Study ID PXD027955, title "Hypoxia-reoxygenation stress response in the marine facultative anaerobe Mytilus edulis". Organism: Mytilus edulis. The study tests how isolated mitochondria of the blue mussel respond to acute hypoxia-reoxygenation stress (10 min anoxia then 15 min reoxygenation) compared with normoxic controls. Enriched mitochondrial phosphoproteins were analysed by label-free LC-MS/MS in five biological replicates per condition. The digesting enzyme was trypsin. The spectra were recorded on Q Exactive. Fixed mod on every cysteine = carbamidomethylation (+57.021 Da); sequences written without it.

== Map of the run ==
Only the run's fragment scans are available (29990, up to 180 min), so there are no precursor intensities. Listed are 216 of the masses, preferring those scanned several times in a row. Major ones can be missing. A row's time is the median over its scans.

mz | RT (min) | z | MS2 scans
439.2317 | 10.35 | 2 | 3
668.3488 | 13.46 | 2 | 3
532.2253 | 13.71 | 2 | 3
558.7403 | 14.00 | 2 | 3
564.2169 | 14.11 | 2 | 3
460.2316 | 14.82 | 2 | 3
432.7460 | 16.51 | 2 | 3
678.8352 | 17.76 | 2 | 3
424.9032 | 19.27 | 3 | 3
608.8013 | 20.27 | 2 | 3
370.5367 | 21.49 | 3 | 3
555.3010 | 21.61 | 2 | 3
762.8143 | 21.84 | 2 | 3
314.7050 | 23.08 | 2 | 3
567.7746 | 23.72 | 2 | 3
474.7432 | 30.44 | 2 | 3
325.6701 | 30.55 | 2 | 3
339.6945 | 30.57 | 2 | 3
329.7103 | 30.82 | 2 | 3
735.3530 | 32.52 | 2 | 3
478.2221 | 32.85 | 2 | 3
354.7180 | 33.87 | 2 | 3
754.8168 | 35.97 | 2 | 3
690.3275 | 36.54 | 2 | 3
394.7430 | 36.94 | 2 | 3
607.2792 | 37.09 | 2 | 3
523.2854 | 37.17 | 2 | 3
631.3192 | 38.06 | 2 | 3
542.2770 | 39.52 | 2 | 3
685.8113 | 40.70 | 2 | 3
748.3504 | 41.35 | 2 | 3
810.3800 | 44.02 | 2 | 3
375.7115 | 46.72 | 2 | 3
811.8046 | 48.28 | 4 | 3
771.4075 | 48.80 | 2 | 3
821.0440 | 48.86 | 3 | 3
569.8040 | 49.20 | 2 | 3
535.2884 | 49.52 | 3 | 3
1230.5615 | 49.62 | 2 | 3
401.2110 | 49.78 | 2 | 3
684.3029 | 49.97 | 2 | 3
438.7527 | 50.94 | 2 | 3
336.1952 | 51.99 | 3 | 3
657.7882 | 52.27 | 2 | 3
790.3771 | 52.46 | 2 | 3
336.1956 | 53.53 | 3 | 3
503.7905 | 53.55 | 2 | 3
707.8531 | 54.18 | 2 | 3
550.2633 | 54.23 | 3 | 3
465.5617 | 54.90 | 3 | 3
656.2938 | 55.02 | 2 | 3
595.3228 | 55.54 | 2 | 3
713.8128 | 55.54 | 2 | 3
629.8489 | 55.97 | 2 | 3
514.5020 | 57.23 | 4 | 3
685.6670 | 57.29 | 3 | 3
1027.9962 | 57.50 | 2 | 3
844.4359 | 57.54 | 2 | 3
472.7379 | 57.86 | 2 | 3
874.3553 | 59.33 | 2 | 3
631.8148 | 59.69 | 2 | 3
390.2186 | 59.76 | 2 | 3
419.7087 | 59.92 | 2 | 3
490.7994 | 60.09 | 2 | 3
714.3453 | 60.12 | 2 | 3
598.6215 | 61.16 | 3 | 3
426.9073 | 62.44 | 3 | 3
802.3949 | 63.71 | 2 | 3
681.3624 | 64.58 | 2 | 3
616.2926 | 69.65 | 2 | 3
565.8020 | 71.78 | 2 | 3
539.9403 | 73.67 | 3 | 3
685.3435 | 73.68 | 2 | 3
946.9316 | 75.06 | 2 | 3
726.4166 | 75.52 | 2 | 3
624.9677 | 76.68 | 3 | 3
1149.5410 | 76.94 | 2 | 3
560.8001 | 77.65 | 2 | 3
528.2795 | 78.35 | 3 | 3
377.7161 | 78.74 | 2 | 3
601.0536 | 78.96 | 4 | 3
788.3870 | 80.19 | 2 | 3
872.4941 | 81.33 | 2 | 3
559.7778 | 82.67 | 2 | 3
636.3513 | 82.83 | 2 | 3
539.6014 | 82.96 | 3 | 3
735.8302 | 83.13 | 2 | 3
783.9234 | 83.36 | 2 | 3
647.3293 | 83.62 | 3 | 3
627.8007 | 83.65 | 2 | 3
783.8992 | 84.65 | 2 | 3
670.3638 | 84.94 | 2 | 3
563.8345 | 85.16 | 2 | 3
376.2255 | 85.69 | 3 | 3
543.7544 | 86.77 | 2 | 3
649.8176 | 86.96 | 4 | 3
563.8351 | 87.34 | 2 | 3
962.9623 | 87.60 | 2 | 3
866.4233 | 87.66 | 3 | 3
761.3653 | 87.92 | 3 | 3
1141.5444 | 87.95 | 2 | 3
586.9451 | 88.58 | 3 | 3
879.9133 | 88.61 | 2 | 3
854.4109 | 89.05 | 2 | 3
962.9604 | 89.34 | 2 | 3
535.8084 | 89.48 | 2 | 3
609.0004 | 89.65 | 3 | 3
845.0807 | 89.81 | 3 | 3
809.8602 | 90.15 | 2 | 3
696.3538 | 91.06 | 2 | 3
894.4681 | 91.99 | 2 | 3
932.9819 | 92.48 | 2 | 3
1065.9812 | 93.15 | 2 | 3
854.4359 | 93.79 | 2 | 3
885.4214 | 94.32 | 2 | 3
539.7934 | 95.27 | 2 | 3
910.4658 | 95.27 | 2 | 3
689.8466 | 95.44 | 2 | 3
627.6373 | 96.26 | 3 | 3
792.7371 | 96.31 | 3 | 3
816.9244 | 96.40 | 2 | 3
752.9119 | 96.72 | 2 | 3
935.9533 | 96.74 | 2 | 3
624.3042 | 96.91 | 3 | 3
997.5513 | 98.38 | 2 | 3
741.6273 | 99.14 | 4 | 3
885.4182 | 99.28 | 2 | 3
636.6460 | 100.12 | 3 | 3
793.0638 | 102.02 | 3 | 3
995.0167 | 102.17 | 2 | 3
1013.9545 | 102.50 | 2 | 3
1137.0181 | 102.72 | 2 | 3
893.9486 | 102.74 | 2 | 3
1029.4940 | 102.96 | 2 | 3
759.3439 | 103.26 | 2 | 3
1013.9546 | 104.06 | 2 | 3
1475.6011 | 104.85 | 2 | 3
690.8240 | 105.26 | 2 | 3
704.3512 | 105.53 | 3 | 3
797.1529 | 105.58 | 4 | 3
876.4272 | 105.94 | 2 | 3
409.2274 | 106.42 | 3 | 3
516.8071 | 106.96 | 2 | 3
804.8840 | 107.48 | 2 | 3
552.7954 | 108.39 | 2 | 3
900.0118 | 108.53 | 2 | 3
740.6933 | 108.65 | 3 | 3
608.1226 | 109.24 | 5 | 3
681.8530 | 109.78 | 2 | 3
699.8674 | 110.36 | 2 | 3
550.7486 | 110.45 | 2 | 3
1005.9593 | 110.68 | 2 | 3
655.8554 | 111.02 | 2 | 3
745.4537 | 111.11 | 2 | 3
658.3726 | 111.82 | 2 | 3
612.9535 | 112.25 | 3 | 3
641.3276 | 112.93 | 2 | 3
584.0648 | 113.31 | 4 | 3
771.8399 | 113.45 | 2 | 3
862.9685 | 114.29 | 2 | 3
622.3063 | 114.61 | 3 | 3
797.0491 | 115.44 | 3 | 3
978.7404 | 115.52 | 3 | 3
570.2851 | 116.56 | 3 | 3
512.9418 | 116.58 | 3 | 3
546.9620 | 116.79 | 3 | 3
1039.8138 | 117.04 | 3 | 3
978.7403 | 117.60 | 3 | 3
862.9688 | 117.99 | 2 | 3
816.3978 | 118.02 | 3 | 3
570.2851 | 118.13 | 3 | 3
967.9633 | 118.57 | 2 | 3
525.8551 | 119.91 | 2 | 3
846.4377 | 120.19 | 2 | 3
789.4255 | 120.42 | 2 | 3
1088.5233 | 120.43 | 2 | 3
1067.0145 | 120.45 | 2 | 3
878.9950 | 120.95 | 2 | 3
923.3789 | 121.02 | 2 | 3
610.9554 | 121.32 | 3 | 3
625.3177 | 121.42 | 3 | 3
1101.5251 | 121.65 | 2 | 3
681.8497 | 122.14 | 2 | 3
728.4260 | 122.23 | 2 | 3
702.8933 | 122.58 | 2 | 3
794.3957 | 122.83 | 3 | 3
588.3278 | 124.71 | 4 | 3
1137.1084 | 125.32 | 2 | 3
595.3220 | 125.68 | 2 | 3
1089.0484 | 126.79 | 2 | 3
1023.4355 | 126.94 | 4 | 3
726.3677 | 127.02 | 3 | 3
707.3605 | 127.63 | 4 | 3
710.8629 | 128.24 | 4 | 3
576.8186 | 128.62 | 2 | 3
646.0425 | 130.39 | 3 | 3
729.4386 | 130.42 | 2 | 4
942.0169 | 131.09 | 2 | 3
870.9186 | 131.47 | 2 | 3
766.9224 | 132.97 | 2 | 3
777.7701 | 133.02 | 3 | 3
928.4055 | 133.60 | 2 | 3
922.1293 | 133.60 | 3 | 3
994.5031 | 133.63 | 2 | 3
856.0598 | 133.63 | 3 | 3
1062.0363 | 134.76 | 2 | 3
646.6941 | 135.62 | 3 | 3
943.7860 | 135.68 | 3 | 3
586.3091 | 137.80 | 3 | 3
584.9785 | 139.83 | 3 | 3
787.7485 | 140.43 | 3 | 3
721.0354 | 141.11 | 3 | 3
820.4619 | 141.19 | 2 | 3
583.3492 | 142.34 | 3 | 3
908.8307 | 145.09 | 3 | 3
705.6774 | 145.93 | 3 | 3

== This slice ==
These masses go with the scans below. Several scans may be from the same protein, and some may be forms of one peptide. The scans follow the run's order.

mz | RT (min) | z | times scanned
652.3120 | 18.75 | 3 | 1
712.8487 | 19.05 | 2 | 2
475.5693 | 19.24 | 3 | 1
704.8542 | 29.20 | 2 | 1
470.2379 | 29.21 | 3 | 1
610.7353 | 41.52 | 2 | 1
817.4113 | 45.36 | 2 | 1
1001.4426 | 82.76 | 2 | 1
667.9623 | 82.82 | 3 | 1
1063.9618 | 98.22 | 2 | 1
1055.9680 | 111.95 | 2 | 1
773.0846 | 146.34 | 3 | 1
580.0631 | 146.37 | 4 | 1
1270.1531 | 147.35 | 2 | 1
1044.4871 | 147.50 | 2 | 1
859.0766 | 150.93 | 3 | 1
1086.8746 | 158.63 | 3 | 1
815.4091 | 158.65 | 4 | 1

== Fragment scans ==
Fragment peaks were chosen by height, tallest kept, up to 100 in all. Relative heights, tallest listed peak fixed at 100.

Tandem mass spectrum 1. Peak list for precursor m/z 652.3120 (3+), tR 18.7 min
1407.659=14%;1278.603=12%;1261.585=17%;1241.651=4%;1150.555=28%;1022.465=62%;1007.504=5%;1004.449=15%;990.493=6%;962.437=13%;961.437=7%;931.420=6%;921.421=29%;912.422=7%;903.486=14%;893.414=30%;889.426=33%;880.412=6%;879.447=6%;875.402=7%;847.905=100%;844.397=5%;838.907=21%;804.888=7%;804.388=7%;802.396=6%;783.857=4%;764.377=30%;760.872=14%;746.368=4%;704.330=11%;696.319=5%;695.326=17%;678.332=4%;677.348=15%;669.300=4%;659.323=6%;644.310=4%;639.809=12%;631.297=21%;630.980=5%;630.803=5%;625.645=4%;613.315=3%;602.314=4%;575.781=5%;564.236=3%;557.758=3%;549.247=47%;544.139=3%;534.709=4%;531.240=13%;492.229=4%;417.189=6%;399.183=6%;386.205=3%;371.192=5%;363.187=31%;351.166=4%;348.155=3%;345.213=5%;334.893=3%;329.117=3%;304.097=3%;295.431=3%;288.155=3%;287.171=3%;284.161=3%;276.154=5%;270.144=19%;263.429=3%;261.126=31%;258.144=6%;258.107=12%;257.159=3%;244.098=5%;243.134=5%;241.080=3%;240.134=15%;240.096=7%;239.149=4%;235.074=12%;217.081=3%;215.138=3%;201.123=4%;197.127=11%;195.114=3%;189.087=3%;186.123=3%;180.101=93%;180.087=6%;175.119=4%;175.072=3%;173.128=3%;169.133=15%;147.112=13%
Sequence: IM(ox)SSLEQKEESKGESEK
Posterior probability: 99%
Source protein: 14-3-3 protein epsilon (MEDL_53474, A0A8S3UF93)
Annotated peaks:
147.112: y1
276.154: y2
363.187: y3
492.229: y4
549.247: y5
677.348: y6
764.377: y7
893.414: y8
1022.465: y9
1150.555: y10
575.781: y10²⁺
1407.659: y12
704.330: y12²⁺
760.872: y13²⁺
804.388: y14²⁺
847.905: y15²⁺
921.421: y16²⁺
261.126: b2
348.155: b3
1278.603: b11
258.144: y2-H2O
531.240: y5-H2O
659.323: y6-H2O
746.368: y7-H2O
875.402: y8-H2O
1004.449: y9-H2O
631.297: y11-NH3²⁺
838.907: y15-H2O²⁺
889.426: y16-CH4SO²⁺
912.422: y16-H2O²⁺
197.127: b2-CH4SO
284.161: b3-CH4SO
371.192: b4-CH4SO
613.315: b6-CH4SO
695.326: b12-NH3²⁺
630.980: precursor-CH4SO³⁺
173.128: internal SL-CO
175.072: internal SS
186.123: internal KG
189.087: internal ES-CO
201.123: internal SL
215.138: internal LE-CO
217.081: internal ES
235.074: internal M(ox)S
240.096: internal EQ-H2O
243.134: internal LE
257.159: internal QK
258.107: internal EQ
270.144: internal SSL-H2O
288.155: internal SSL
386.205: internal EQK
804.888: y14²⁺ iso1

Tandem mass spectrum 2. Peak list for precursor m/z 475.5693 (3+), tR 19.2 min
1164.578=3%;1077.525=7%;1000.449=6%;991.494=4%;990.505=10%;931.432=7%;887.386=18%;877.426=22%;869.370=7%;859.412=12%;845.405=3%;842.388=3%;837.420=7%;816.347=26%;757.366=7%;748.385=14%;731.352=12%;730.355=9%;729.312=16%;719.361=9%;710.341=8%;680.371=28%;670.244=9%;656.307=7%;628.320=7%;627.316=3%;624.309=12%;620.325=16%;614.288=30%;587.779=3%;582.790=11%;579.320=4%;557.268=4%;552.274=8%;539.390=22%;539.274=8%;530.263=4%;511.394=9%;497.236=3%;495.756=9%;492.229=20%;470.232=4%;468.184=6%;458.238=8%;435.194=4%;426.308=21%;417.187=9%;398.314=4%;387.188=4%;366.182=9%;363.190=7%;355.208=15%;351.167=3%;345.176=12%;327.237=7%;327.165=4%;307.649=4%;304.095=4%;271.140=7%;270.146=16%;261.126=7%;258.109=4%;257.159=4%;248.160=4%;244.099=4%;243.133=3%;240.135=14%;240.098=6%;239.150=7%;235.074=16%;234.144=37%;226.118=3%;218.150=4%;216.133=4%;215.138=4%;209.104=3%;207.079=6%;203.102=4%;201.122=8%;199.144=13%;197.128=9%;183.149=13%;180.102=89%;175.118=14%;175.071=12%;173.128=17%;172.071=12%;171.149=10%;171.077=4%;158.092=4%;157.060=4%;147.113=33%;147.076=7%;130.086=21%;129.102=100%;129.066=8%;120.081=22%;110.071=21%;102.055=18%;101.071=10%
Compared with scan 1, this peptide measures about 530.23 Da lighter. Shared peaks include that scan's b2 and y1. Moved by the same mass: scan 1's y7 to 234.144 (y2 here), y8 to 363.190 (y3 here), y9 to 492.229 (y4 here), y10 to 620.325 (y5 here), y12 to 877.426 (y7 here).
Sequence: IM(ox)SSLEQKEESK
Posterior probability: 99%
Source protein: 14-3-3 protein epsilon (MEDL_53474, A0A8S3UF93)
Annotated peaks:
147.113: y1
234.144: y2
363.190: y3
492.229: y4
620.325: y5
748.385: y6
877.426: y7
990.505: y8
495.756: y8²⁺
539.274: y9²⁺
1164.578: y10
582.790: y10²⁺
656.307: y11²⁺
261.126: b2
435.194: b4
129.102: y1-H2O
130.086: y1-NH3
216.133: y2-H2O
345.176: y3-H2O
731.352: y6-NH3
366.182: y6-NH3²⁺
859.412: y7-H2O
624.309: y11-CH4SO²⁺
197.128: b2-CH4SO
530.263: b5-H2O
458.238: b8-H2O²⁺
387.188: internal KEE
101.071: immonium Q
102.055: immonium E
Probable second peptide in the scan: KVVVIASDGSDHAK [z=3] - y2 218.150, b3 327.237, y3 355.208, b4 426.308, y4 470.232, b5 539.390, y5 557.268, y6 614.288, y7 729.312, y8 816.347, y9 887.386

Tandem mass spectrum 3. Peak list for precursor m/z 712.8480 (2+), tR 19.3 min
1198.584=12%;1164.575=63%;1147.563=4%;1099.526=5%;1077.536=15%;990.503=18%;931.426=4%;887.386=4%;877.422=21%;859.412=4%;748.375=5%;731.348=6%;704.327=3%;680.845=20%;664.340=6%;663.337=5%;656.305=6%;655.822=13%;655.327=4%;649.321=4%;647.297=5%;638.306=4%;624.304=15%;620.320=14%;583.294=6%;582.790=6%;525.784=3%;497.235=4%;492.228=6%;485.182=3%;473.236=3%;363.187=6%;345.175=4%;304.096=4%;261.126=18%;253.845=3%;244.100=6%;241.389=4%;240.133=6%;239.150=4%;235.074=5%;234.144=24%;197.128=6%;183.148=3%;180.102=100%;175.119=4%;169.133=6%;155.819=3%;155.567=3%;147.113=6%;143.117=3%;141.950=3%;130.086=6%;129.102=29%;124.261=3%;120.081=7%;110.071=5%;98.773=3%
The same neutral mass as scan 2, in a different charge state and at about the same time. Shared peaks include that scan's y4, y5, y6, y7, y8, y10, y10²⁺ and y11²⁺.
Sequence: IM(ox)SSLEQKEESK
Posterior probability: 99%
Source protein: 14-3-3 protein epsilon (MEDL_53474, A0A8S3UF93)
Annotated peaks:
147.113: y1
234.144: y2
363.187: y3
492.228: y4
620.320: y5
748.375: y6
877.422: y7
990.503: y8
1077.536: y9
1164.575: y10
582.790: y10²⁺
656.305: y11²⁺
261.126: b2
129.102: y1-H2O
130.086: y1-NH3
345.175: y3-H2O
731.348: y6-NH3
859.412: y7-H2O
624.304: y11-CH4SO²⁺
647.297: y11-H2O²⁺
197.128: b2-CH4SO
680.845: precursor-CH4SO²⁺
704.327: precursor-NH3²⁺
235.074: internal M(ox)S
583.294: y10²⁺ iso1

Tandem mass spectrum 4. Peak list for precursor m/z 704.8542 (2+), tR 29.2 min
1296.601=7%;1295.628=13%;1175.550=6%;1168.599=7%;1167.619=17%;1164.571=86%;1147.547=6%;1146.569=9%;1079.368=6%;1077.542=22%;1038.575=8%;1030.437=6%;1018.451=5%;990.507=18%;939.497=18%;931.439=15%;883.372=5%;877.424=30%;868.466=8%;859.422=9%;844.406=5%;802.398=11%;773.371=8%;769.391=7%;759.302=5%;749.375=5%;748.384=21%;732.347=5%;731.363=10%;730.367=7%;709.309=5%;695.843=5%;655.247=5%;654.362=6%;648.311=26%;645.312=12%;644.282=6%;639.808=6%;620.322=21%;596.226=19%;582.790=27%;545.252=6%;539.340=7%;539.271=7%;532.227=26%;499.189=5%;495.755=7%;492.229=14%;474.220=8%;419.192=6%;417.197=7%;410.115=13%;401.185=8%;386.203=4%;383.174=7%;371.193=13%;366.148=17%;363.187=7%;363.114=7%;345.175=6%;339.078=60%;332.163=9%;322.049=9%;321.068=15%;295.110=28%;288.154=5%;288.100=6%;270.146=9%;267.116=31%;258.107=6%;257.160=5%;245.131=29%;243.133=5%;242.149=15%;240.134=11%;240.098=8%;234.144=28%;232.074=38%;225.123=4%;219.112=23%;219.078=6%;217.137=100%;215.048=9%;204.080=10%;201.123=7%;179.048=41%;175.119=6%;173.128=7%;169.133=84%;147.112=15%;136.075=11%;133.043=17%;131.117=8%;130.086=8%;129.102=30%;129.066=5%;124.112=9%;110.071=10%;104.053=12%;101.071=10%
Against scan 3, this peptide measures about 15.99 Da lighter. Shared peaks include that scan's y4, y5, y6, y7, y8, y9, y10 and y10²⁺. Moved by the same mass, divided by the ion's charge: that scan's b2 to 245.131, y11²⁺ to 648.311.
Sequence: IMSSLEQKEESK
Posterior probability: 99%
Source protein: 14-3-3 protein epsilon (MEDL_53474, A0A8S3UF93)
Annotated peaks:
147.112: y1
234.144: y2
363.187: y3
492.229: y4
620.322: y5
748.384: y6
877.424: y7
990.507: y8
495.755: y8²⁺
1077.542: y9
539.271: y9²⁺
1164.571: y10
582.790: y10²⁺
648.311: y11²⁺
245.131: b2
332.163: b3
419.192: b4
1175.550: b10
129.102: y1-H2O
130.086: y1-NH3
345.175: y3-H2O
474.220: y4-H2O
730.367: y6-H2O
859.422: y7-H2O
1146.569: y10-H2O
1147.547: y10-NH3
401.185: b4-H2O
217.137: a2
695.843: precursor-H2O²⁺
173.128: internal SL-CO
201.123: internal SL
219.078: internal MS
225.123: internal LE-H2O
240.098: internal EQ-H2O
243.133: internal LE
257.160: internal QK
258.107: internal EQ
270.146: internal SSL-H2O
288.154: internal SSL
386.203: internal EQK
417.197: internal SSLE
101.071: immonium Q
104.053: immonium M
Probable second peptide in the scan: IQEVAVDDVHRK [z=2] - b2 242.149, b3 371.193, y4 539.340, y6 769.391, y7 868.466, y8 939.497

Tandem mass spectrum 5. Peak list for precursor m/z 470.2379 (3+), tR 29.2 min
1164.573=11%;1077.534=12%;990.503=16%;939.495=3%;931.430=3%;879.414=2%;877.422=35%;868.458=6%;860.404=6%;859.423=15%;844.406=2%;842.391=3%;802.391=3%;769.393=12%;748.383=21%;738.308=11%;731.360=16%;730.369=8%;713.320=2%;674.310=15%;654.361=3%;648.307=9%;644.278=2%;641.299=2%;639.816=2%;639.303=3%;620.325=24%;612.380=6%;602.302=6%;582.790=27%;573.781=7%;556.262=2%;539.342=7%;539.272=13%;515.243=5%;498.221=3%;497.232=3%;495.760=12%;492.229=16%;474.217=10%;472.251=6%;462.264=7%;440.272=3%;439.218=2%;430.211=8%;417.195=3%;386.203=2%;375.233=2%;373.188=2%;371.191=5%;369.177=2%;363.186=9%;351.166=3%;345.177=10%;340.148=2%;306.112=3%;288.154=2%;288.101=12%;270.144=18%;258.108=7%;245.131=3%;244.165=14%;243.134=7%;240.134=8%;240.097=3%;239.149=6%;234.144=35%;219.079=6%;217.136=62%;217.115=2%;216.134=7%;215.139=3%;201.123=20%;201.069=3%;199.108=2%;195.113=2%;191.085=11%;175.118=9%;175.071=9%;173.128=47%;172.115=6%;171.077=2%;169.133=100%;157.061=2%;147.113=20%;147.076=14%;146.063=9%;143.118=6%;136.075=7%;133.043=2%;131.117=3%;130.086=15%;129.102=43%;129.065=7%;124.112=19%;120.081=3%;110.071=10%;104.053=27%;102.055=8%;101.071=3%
The same neutral mass as scan 4, at another charge and at about the same time. Shared peaks include scan 4's y7, y8, y8²⁺, y9, y9²⁺, y10, y10²⁺ and y11²⁺.
Sequence: IMSSLEQKEESK
Posterior probability: 99%
Source protein: 14-3-3 protein epsilon (MEDL_53474, A0A8S3UF93)
Annotated peaks:
147.113: y1
234.144: y2
363.186: y3
492.229: y4
620.325: y5
748.383: y6
877.422: y7
439.218: y7²⁺
990.503: y8
495.760: y8²⁺
1077.534: y9
539.272: y9²⁺
1164.573: y10
582.790: y10²⁺
648.307: y11²⁺
245.131: b2
129.102: y1-H2O
130.086: y1-NH3
216.134: y2-H2O
217.115: y2-NH3
345.177: y3-H2O
474.217: y4-H2O
730.369: y6-H2O
731.360: y6-NH3
859.423: y7-H2O
860.404: y7-NH3
430.211: y7-H2O²⁺
573.781: y10-H2O²⁺
639.303: y11-H2O²⁺
515.243: b9-NH3²⁺
217.136: a2
147.076: internal SS-CO
157.061: internal SS-H2O
173.128: internal SL-CO
175.071: internal SS
191.085: internal MS-CO
201.069: internal MS-H2O
201.123: internal SL
215.139: internal LE-CO
219.079: internal MS
240.097: internal EQ-H2O
243.134: internal LE
258.108: internal EQ
270.144: internal SSL-H2O
288.101: internal MSS-H2O
288.154: internal SSL
306.112: internal MSS
386.203: internal EQK
417.195: internal SSLE
101.071: immonium Q
102.055: immonium E
104.053: immonium M
Probable second peptide in the scan: IQEVAVDDVHRK [z=3] - b3 371.191, y3 440.272, y4 539.342, y6 769.393, y7 868.458, y8 939.495

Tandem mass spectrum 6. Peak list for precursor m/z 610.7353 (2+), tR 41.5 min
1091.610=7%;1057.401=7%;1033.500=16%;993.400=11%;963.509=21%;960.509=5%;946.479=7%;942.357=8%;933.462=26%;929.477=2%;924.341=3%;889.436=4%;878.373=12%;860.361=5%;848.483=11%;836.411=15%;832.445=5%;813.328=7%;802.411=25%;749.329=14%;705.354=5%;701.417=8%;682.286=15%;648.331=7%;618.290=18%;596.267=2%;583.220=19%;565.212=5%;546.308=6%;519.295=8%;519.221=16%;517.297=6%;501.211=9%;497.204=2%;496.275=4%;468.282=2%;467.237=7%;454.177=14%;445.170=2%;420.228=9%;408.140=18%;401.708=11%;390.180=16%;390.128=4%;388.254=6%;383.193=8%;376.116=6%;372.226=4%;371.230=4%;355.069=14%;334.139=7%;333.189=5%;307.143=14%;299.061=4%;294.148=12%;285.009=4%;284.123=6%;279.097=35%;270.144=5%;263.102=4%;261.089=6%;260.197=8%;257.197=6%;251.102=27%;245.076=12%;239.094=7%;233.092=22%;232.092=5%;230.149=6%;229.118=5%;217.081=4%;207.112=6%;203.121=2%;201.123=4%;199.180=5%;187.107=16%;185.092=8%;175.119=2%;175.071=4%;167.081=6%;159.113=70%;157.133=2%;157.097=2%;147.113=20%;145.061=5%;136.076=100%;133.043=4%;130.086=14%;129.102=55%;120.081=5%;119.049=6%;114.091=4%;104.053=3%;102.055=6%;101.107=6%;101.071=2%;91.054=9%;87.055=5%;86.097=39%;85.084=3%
Sequence: YDEMVECM(ox)K
Posterior probability: 99%
Source protein: 14-3-3 protein epsilon (MEDL_53474, A0A8S3UF93)
Annotated peaks:
147.113: y1
294.148: y2
454.177: y3
583.220: y4
682.286: y5
813.328: y6
1057.401: y8
279.097: b2
408.140: b3
129.102: y1-H2O
130.086: y1-NH3
230.149: y2-CH4SO
390.180: y3-CH4SO
519.221: y4-CH4SO
565.212: y4-H2O
618.290: y5-CH4SO
749.329: y6-CH4SO
878.373: y7-CH4SO
993.400: y8-CH4SO
261.089: b2-H2O
390.128: b3-H2O
251.102: a2
376.116: internal DEM
101.107: immonium K
102.055: immonium E
104.053: immonium M
133.043: immonium C(cam)
136.076: immonium Y
Probable second peptide in the scan: SVSGSPGEVICK [z=2] - b2 187.107, y2 307.143, y3 420.228, y4 519.295, y6 705.354, y7 802.411, y10 1033.500

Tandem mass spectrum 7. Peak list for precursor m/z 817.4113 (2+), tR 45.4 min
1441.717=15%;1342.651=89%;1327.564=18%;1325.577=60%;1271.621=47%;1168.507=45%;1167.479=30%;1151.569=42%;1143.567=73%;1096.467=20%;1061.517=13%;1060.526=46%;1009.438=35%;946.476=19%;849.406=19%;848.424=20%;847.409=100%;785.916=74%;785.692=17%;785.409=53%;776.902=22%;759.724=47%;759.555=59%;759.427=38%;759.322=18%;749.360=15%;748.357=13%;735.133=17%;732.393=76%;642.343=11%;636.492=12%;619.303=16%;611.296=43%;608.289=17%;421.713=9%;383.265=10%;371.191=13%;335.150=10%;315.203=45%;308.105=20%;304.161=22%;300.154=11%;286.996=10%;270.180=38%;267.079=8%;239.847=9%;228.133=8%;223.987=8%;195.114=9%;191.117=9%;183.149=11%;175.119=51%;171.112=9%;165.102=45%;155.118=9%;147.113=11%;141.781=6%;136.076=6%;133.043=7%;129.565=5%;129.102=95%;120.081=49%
Sequence: KVAQM(ox)NVDLSVEER
Posterior probability: 99%
Source protein: 14-3-3 protein epsilon (MEDL_53474, A0A8S3UF93)
Annotated peaks:
175.119: y1
304.161: y2
619.303: y5
732.393: y6
847.409: y7
946.476: y8
1060.526: y9
1143.567: y10-CH4SO
1271.621: y11-CH4SO
1342.651: y12-CH4SO

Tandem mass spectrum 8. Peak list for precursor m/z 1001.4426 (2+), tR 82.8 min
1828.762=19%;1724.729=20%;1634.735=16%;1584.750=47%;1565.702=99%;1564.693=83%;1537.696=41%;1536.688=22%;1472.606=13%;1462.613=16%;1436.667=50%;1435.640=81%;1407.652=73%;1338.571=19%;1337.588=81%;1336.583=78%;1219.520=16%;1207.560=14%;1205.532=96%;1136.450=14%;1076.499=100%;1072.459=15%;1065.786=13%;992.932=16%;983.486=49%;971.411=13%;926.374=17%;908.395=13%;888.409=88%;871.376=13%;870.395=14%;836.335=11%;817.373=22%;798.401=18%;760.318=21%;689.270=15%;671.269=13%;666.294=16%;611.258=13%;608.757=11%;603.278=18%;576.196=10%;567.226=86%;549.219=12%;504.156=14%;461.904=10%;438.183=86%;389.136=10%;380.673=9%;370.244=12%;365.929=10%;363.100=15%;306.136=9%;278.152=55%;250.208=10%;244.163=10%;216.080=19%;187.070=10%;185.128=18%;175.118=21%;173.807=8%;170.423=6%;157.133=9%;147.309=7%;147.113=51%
Sequence: LAEQAERYDEMVECMK
Posterior probability: 99%
Source protein: 14-3-3 protein epsilon (MEDL_53474, A0A8S3UF93)
Annotated peaks:
147.113: y1
278.152: y2
438.183: y3
567.226: y4
666.294: y5
926.374: y7
185.128: b2
798.401: b7
1076.499: b9
1205.532: b10
603.278: b10²⁺
1336.583: b11
1435.640: b12
1564.693: b13
1724.729: b14
549.219: y4-H2O
836.335: y13-NH3²⁺
157.133: a2
1407.652: a12
1536.688: a13
992.932: precursor-NH3²⁺
1337.588: b11 iso1
1537.696: a13 iso1
1565.702: b13 iso1

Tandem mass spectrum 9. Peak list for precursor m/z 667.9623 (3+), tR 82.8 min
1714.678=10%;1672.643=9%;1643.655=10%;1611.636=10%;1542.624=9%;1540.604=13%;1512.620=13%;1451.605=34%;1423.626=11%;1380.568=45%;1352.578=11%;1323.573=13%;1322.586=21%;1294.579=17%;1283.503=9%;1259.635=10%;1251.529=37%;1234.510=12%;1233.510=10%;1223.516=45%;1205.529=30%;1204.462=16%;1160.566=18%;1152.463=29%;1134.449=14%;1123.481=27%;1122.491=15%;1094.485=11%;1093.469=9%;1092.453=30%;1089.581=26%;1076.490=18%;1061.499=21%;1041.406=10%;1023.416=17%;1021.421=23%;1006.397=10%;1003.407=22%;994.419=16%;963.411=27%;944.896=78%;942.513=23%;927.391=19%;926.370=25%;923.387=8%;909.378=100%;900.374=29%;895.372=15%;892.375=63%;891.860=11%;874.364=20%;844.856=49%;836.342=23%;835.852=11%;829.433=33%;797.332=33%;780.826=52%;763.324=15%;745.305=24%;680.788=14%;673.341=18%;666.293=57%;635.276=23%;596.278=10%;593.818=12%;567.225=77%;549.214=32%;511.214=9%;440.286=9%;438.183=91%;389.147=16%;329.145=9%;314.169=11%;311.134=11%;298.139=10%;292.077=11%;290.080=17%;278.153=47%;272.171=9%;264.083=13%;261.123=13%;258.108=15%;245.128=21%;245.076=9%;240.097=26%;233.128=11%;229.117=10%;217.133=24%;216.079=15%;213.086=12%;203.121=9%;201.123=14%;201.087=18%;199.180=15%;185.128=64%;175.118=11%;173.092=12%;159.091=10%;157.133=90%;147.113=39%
The same neutral mass as scan 8, in a different charge state and at about the same time. Shared peaks include scan 8's b2, b9, y1, y2, y3, y4, y5 and y7.
Sequence: LAEQAERYDEMVECMK
Posterior probability: 99%
Source protein: 14-3-3 protein epsilon (MEDL_53474, A0A8S3UF93)
Annotated peaks:
147.113: y1
278.153: y2
438.183: y3
567.225: y4
666.293: y5
797.332: y6
926.370: y7
1041.406: y8
1204.462: y9
680.788: y10²⁺
745.305: y11²⁺
780.826: y12²⁺
844.856: y13²⁺
909.378: y14²⁺
944.896: y15²⁺
185.128: b2
314.169: b3
1076.490: b9
261.123: y2-NH3
549.214: y4-H2O
1542.624: y12-H2O
835.852: y13-H2O²⁺
836.342: y13-NH3²⁺
900.374: y14-H2O²⁺
157.133: a2
173.092: internal AE-CO
201.087: internal AE
201.123: internal VE-CO
229.117: internal VE
240.097: internal EQ-H2O
245.076: internal DE
258.108: internal EQ
264.083: internal CM-CO
290.080: internal EC
292.077: internal CM
311.134: internal AEQ-H2O
329.145: internal AEQ
389.147: internal VEC

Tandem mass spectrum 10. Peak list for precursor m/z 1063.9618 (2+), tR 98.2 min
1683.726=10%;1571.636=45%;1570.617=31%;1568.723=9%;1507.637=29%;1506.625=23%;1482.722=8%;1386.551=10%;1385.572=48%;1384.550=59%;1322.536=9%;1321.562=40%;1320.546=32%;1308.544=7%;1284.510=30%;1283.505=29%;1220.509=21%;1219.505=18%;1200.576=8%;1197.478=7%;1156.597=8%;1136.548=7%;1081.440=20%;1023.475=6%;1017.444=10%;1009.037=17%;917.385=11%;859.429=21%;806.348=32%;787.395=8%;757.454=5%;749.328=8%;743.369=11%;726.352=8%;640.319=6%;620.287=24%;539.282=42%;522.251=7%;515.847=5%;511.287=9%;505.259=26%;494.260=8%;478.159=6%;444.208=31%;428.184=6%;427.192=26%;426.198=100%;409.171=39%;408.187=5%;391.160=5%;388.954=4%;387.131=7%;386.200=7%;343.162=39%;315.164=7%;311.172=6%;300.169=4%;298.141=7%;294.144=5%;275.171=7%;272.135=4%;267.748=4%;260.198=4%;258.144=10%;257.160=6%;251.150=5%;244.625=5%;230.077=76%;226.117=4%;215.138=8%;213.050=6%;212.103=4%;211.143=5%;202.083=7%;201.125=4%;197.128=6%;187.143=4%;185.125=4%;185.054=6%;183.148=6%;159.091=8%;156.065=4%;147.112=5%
Sequence: DNLTLWTSDM(ox)QGEDTEQK
Posterior probability: 99%
Source protein: 14-3-3 protein epsilon (MEDL_53474, A0A8S3UF93)
Annotated peaks:
147.112: y1
275.171: y2
505.259: y4
620.287: y5
749.328: y6
806.348: y7
1081.440: y9
1283.505: y11
1384.550: y12
1570.617: y13
1683.726: y14
230.077: b2
343.162: b3
444.208: b4
743.369: b6
1321.562: b11
1507.637: b13
257.160: y2-H2O
258.144: y2-NH3
386.200: y3-H2O
917.385: y8-NH3
1017.444: y9-CH4SO
1219.505: y11-CH4SO
1320.546: y12-CH4SO
1506.625: y13-CH4SO
213.050: b2-NH3
426.198: b4-H2O
539.282: b5-H2O
726.352: b6-NH3
202.083: a2
315.164: a3
187.143: internal LT-CO
197.128: internal LT-H2O
215.138: internal LT
300.169: internal LW
478.159: internal SDM(ox)Q
159.091: immonium W
1220.509: y11-CH4SO iso1
1284.510: y11 iso1

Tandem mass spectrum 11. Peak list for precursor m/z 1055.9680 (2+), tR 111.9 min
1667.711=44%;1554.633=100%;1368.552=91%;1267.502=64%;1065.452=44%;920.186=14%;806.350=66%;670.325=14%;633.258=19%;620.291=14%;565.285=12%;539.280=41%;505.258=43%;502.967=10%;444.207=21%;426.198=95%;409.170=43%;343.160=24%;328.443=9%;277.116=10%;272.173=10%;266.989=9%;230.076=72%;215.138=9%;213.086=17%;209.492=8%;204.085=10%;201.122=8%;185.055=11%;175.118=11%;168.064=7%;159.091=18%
Relative to scan 10, this peptide measures about 15.99 Da lighter. Shared peaks include scan 10's b2, b3, b4, y4, y5 and y7. Shifted by that mass: that scan's y9 to 1065.452, y11 to 1267.502, y12 to 1368.552, y13 to 1554.633, y14 to 1667.711.
Sequence: DNLTLWTSDMQGEDTEQK
Posterior probability: 99%
Source protein: 14-3-3 protein epsilon (MEDL_53474, A0A8S3UF93)
Annotated peaks:
505.258: y4
620.291: y5
806.350: y7
1065.452: y9
1267.502: y11
1368.552: y12
1554.633: y13
1667.711: y14
230.076: b2
343.160: b3
444.207: b4
426.198: b4-H2O
539.280: b5-H2O
215.138: internal LT
159.091: immonium W

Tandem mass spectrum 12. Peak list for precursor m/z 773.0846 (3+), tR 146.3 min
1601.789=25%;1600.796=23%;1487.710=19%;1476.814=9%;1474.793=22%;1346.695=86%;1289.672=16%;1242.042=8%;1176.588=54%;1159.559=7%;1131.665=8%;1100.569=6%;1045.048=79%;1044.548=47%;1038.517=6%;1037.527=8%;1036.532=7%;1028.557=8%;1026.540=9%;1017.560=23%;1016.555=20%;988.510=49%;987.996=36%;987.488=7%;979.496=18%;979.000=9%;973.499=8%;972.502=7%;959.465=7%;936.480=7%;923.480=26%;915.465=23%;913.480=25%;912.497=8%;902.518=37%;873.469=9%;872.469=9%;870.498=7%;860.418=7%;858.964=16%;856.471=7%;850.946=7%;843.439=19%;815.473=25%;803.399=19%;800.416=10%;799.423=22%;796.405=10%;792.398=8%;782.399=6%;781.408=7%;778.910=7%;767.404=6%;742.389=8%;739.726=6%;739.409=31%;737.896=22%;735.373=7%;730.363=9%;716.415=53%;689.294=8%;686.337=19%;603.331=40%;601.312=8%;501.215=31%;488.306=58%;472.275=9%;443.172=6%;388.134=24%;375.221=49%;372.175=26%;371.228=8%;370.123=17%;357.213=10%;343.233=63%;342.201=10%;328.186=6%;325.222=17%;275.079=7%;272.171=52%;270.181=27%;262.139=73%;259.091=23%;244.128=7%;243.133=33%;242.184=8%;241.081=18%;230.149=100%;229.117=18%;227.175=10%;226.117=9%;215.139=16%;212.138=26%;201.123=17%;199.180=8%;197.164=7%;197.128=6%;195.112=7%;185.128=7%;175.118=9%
Sequence: TKIEEELKGICNSVLDILDK
Posterior probability: 99%
Source protein: 14-3-3 protein epsilon (MEDL_53474, A0A8S3UF93)
Annotated peaks:
262.139: y2
375.221: y3
488.306: y4
603.331: y5
716.415: y6
815.473: y7
902.518: y8
1016.555: y9
1176.588: y10
1289.672: y11
1346.695: y12
1474.793: y13
737.896: y13²⁺
858.964: y15²⁺
923.480: y16²⁺
987.996: y17²⁺
1044.548: y18²⁺
230.149: b2
343.233: b3
472.275: b4
601.312: b5
730.363: b6
843.439: b7
1028.557: b9
915.465: b16²⁺
244.128: y2-H2O
357.213: y3-H2O
1159.559: y10-NH3
979.000: y17-H2O²⁺
979.496: y17-NH3²⁺
212.138: b2-H2O
325.222: b3-H2O
792.398: b14-H2O²⁺
767.404: precursor-NH3³⁺
199.180: internal IL-CO
201.123: internal LD-CO
215.139: internal IE-CO
227.175: internal IL
229.117: internal LD
241.081: internal EE-H2O
242.184: internal KI
243.133: internal IE
259.091: internal EE
275.079: internal CN
328.186: internal VLD
342.201: internal LDI
370.123: internal EEE-H2O
371.228: internal KIE
372.175: internal IEE
388.134: internal EEE
501.215: internal IEEE
1017.560: y9 iso1
1045.048: y18²⁺ iso1

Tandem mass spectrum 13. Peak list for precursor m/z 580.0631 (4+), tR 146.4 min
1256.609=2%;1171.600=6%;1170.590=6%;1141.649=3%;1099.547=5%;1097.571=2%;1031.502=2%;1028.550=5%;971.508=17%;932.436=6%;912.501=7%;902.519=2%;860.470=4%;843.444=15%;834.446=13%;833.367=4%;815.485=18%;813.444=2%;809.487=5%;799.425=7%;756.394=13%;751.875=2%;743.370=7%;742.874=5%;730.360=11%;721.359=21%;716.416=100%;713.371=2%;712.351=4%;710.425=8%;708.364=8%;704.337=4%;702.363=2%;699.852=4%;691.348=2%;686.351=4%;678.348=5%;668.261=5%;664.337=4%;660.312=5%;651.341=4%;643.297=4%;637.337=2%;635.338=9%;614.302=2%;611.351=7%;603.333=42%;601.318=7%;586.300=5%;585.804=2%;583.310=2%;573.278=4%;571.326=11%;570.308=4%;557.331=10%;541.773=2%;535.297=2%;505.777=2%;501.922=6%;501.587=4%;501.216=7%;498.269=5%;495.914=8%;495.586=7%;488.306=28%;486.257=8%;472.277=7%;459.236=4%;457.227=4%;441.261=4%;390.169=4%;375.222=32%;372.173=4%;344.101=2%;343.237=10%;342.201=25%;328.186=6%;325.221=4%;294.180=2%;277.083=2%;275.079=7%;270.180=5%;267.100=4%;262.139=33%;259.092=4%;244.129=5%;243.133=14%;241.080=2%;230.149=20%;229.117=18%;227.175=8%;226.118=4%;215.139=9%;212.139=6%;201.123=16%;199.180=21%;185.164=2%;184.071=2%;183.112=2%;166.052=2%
The same neutral mass as scan 12, in a different charge state and at about the same time. The peaks in common include that scan's b9, y2, y3, y4, y5, y6, y7 and y8.
Sequence: TKIEEELKGICNSVLDILDK
Posterior probability: 99%
Source protein: 14-3-3 protein epsilon (MEDL_53474, A0A8S3UF93)
Annotated peaks:
262.139: y2
375.222: y3
488.306: y4
603.333: y5
716.416: y6
815.485: y7
902.519: y8
230.149: b2
343.237: b3
472.277: b4
601.318: b5
730.360: b6
843.444: b7
1028.550: b9
1141.649: b10
571.326: b10²⁺
651.341: b11²⁺
708.364: b12²⁺
751.875: b13²⁺
501.587: b13³⁺
244.129: y2-H2O
212.139: b2-H2O
325.221: b3-H2O
583.310: b5-H2O
712.351: b6-H2O
505.777: b9-H2O²⁺
699.852: b12-NH3²⁺
742.874: b13-H2O²⁺
743.370: b13-NH3²⁺
702.363: a6
199.180: internal IL-CO
201.123: internal LD-CO
215.139: internal IE-CO
227.175: internal IL
229.117: internal LD
241.080: internal EE-H2O
243.133: internal IE
259.092: internal EE
275.079: internal CN
328.186: internal VLD
342.201: internal LDI
372.173: internal IEE
457.227: internal DILD
459.236: internal KGIC
501.216: internal IEEE
501.922: b13³⁺ iso1
Probable second peptide in the scan: AM(ox)IEKDEVVVIGFFK [z=3] - y2 294.180, y4 498.269, y5 611.351, y6 710.425, y7 809.487, b7 833.367, b8 932.436, b9 1031.502

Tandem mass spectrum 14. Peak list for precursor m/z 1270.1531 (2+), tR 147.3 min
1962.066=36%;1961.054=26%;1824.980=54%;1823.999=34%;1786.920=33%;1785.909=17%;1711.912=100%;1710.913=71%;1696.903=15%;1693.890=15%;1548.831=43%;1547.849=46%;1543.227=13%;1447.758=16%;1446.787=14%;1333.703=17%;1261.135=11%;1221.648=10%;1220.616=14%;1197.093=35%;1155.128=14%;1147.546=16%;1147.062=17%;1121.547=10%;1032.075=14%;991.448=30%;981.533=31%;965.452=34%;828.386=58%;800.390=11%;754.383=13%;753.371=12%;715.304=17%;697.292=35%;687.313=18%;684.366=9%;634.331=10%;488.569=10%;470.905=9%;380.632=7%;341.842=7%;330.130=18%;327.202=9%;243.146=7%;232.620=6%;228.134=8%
Sequence: unknown

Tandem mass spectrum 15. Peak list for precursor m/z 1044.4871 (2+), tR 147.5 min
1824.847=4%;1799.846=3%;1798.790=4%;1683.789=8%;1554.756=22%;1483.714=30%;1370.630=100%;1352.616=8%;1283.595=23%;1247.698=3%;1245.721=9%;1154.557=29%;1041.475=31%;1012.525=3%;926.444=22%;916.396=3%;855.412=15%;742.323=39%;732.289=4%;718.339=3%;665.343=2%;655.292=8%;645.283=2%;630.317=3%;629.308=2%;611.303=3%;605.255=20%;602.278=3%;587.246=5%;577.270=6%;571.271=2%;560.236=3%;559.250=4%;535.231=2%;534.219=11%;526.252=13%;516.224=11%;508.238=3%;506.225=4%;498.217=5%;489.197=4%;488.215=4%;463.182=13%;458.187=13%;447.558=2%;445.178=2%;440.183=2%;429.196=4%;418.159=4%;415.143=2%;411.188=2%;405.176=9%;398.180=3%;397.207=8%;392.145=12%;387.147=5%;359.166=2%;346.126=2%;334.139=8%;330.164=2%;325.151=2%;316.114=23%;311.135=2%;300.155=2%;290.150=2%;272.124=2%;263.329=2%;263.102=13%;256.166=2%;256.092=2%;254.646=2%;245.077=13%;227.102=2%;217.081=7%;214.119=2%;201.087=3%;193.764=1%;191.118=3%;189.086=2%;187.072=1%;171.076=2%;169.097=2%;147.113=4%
Sequence: AAFDEAISELDALSEESYK
Posterior probability: 99%
Source protein: 14-3-3 protein epsilon (MEDL_53474, A0A8S3UF93)
Annotated peaks:
147.113: y1
397.207: y3
526.252: y4
655.292: y5
742.323: y6
855.412: y7
926.444: y8
1041.475: y9
1154.557: y10
1283.595: y11
1370.630: y12
1483.714: y13
1554.756: y14
1683.789: y15
290.150: b3
405.176: b4
534.219: b5
605.255: b6
718.339: b7
508.238: y4-H2O
1352.616: y12-H2O
587.246: b6-H2O
916.396: b9-H2O
506.225: a5
187.072: internal DA
189.086: internal SE-CO
201.087: internal EA
217.081: internal SE
245.077: internal DE
263.102: internal FD
300.155: internal LDA
316.114: internal DEA
330.164: internal ISE
334.139: internal AFD
346.126: internal SEE
392.145: internal FDE
429.196: internal DEAI
463.182: internal AFDE

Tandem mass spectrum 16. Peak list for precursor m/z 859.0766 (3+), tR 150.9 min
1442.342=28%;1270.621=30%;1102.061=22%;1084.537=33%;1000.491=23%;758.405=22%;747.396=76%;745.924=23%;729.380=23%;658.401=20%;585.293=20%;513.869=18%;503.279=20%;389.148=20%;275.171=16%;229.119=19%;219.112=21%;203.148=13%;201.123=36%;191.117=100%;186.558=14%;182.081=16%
Sequence: AFEDLLCDLEVWHEAPFDLQK
Posterior probability: 90%
Source protein: WDFY3 (MEDL_26354, A0A8S3RUR7)
Annotated peaks:
275.171: y2
503.279: y4
747.396: y6
1084.537: y9
1270.621: y10
1000.491: y16²⁺
219.112: b2
729.380: y6-H2O
191.117: a2
201.123: internal DL-CO
229.119: internal DL
389.148: internal LCD

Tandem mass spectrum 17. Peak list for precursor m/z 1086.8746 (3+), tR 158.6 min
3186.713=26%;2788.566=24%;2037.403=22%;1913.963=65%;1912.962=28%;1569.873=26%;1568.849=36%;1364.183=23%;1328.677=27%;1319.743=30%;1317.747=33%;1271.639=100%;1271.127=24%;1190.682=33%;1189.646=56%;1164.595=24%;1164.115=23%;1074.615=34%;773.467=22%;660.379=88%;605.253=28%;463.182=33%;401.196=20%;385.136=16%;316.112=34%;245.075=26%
Against scan 15, the neutral mass is about 1170.64 Da heavier. The peaks in common include that scan's b6. Shifted by that mass: that scan's y1 to 1317.747 (y11 here), y6 to 1912.962 (y16 here).
Sequence: AAFDEAISELDALSEESYKDSTLIMQLLR
Posterior probability: 90%
Source protein: 14-3-3 protein epsilon (MEDL_53474, A0A8S3UF93)
Annotated peaks:
660.379: y5
773.467: y6
1074.615: y9
1189.646: y10
1317.747: y11
1912.962: y16
1271.127: y22²⁺
605.253: b6
316.112: internal DEA
463.182: internal AFDE

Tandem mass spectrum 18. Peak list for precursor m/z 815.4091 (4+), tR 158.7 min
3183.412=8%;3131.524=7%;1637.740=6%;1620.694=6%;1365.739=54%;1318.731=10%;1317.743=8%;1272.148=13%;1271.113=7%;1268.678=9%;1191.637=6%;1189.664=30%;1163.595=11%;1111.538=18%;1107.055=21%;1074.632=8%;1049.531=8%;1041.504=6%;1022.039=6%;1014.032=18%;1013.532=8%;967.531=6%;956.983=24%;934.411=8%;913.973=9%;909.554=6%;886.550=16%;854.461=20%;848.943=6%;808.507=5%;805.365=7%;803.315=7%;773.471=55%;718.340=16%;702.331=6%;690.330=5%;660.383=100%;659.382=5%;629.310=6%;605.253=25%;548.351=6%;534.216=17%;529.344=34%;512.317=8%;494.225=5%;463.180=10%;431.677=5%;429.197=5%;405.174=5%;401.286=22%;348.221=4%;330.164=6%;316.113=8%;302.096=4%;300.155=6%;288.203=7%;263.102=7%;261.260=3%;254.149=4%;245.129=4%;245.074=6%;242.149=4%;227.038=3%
Same neutral mass as scan 17, in a different charge state and at about the same time. Shared peaks include that scan's b6, y5, y6, y9, y10 and y11.
Sequence: AAFDEAISELDALSEESYKDSTLIMQLLR
Posterior probability: 99%
Source protein: 14-3-3 protein epsilon (MEDL_53474, A0A8S3UF93)
Annotated peaks:
288.203: y2
401.286: y3
529.344: y4
660.383: y5
773.471: y6
886.550: y7
1074.632: y9
1189.664: y10
1317.743: y11
659.382: y11²⁺
848.943: y14²⁺
956.983: y16²⁺
1013.532: y17²⁺
405.174: b4
534.216: b5
605.253: b6
718.340: b7
805.365: b8
934.411: b9
512.317: y4-NH3
242.149: internal QL
245.074: internal DE
245.129: internal IM
263.102: internal FD
300.155: internal LDA
316.113: internal DEA
330.164: internal ISE
429.197: internal DEAI
463.180: internal AFDE
494.225: internal SYKD
1014.032: y17²⁺ iso1

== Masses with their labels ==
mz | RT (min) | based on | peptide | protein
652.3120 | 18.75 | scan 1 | IM(ox)SSLEQKEESKGESEK | 14-3-3 protein epsilon (A0A8S3UF93)
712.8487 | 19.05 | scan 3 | IM(ox)SSLEQKEESK | 14-3-3 protein epsilon (A0A8S3UF93)
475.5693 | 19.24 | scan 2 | IM(ox)SSLEQKEESK | 14-3-3 protein epsilon (A0A8S3UF93)
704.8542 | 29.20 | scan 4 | IMSSLEQKEESK | 14-3-3 protein epsilon (A0A8S3UF93)
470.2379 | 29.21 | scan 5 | IMSSLEQKEESK | 14-3-3 protein epsilon (A0A8S3UF93)
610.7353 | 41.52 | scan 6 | YDEMVECM(ox)K | 14-3-3 protein epsilon (A0A8S3UF93)
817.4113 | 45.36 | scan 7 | KVAQM(ox)NVDLSVEER | 14-3-3 protein epsilon (A0A8S3UF93)
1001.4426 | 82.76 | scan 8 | LAEQAERYDEMVECMK | 14-3-3 protein epsilon (A0A8S3UF93)
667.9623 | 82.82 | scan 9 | LAEQAERYDEMVECMK | 14-3-3 protein epsilon (A0A8S3UF93)
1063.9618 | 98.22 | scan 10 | DNLTLWTSDM(ox)QGEDTEQK | 14-3-3 protein epsilon (A0A8S3UF93)
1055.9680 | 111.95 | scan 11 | DNLTLWTSDMQGEDTEQK | 14-3-3 protein epsilon (A0A8S3UF93)
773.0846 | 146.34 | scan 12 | TKIEEELKGICNSVLDILDK | 14-3-3 protein epsilon (A0A8S3UF93)
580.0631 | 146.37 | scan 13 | TKIEEELKGICNSVLDILDK | 14-3-3 protein epsilon (A0A8S3UF93)
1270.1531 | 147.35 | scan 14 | no label | -
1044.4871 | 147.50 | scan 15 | AAFDEAISELDALSEESYK | 14-3-3 protein epsilon (A0A8S3UF93)
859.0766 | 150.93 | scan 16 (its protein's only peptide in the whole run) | AFEDLLCDLEVWHEAPFDLQK | WDFY3 (A0A8S3RUR7) (rests on one peptide)
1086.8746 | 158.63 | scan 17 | AAFDEAISELDALSEESYKDSTLIMQLLR | 14-3-3 protein epsilon (A0A8S3UF93)
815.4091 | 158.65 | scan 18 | AAFDEAISELDALSEESYKDSTLIMQLLR | 14-3-3 protein epsilon (A0A8S3UF93)

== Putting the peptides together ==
- Scans 1, 2, 3, 4, 5, 6, 7, 8, 9, 10, 11, 12, 13, 15, 17 and 18: 9 peptides of 14-3-3 protein epsilon (MEDL_53474, A0A8S3UF93). These scans cover residues 13-42, 62-78, 87-106 and 197-243 of its 256 residues.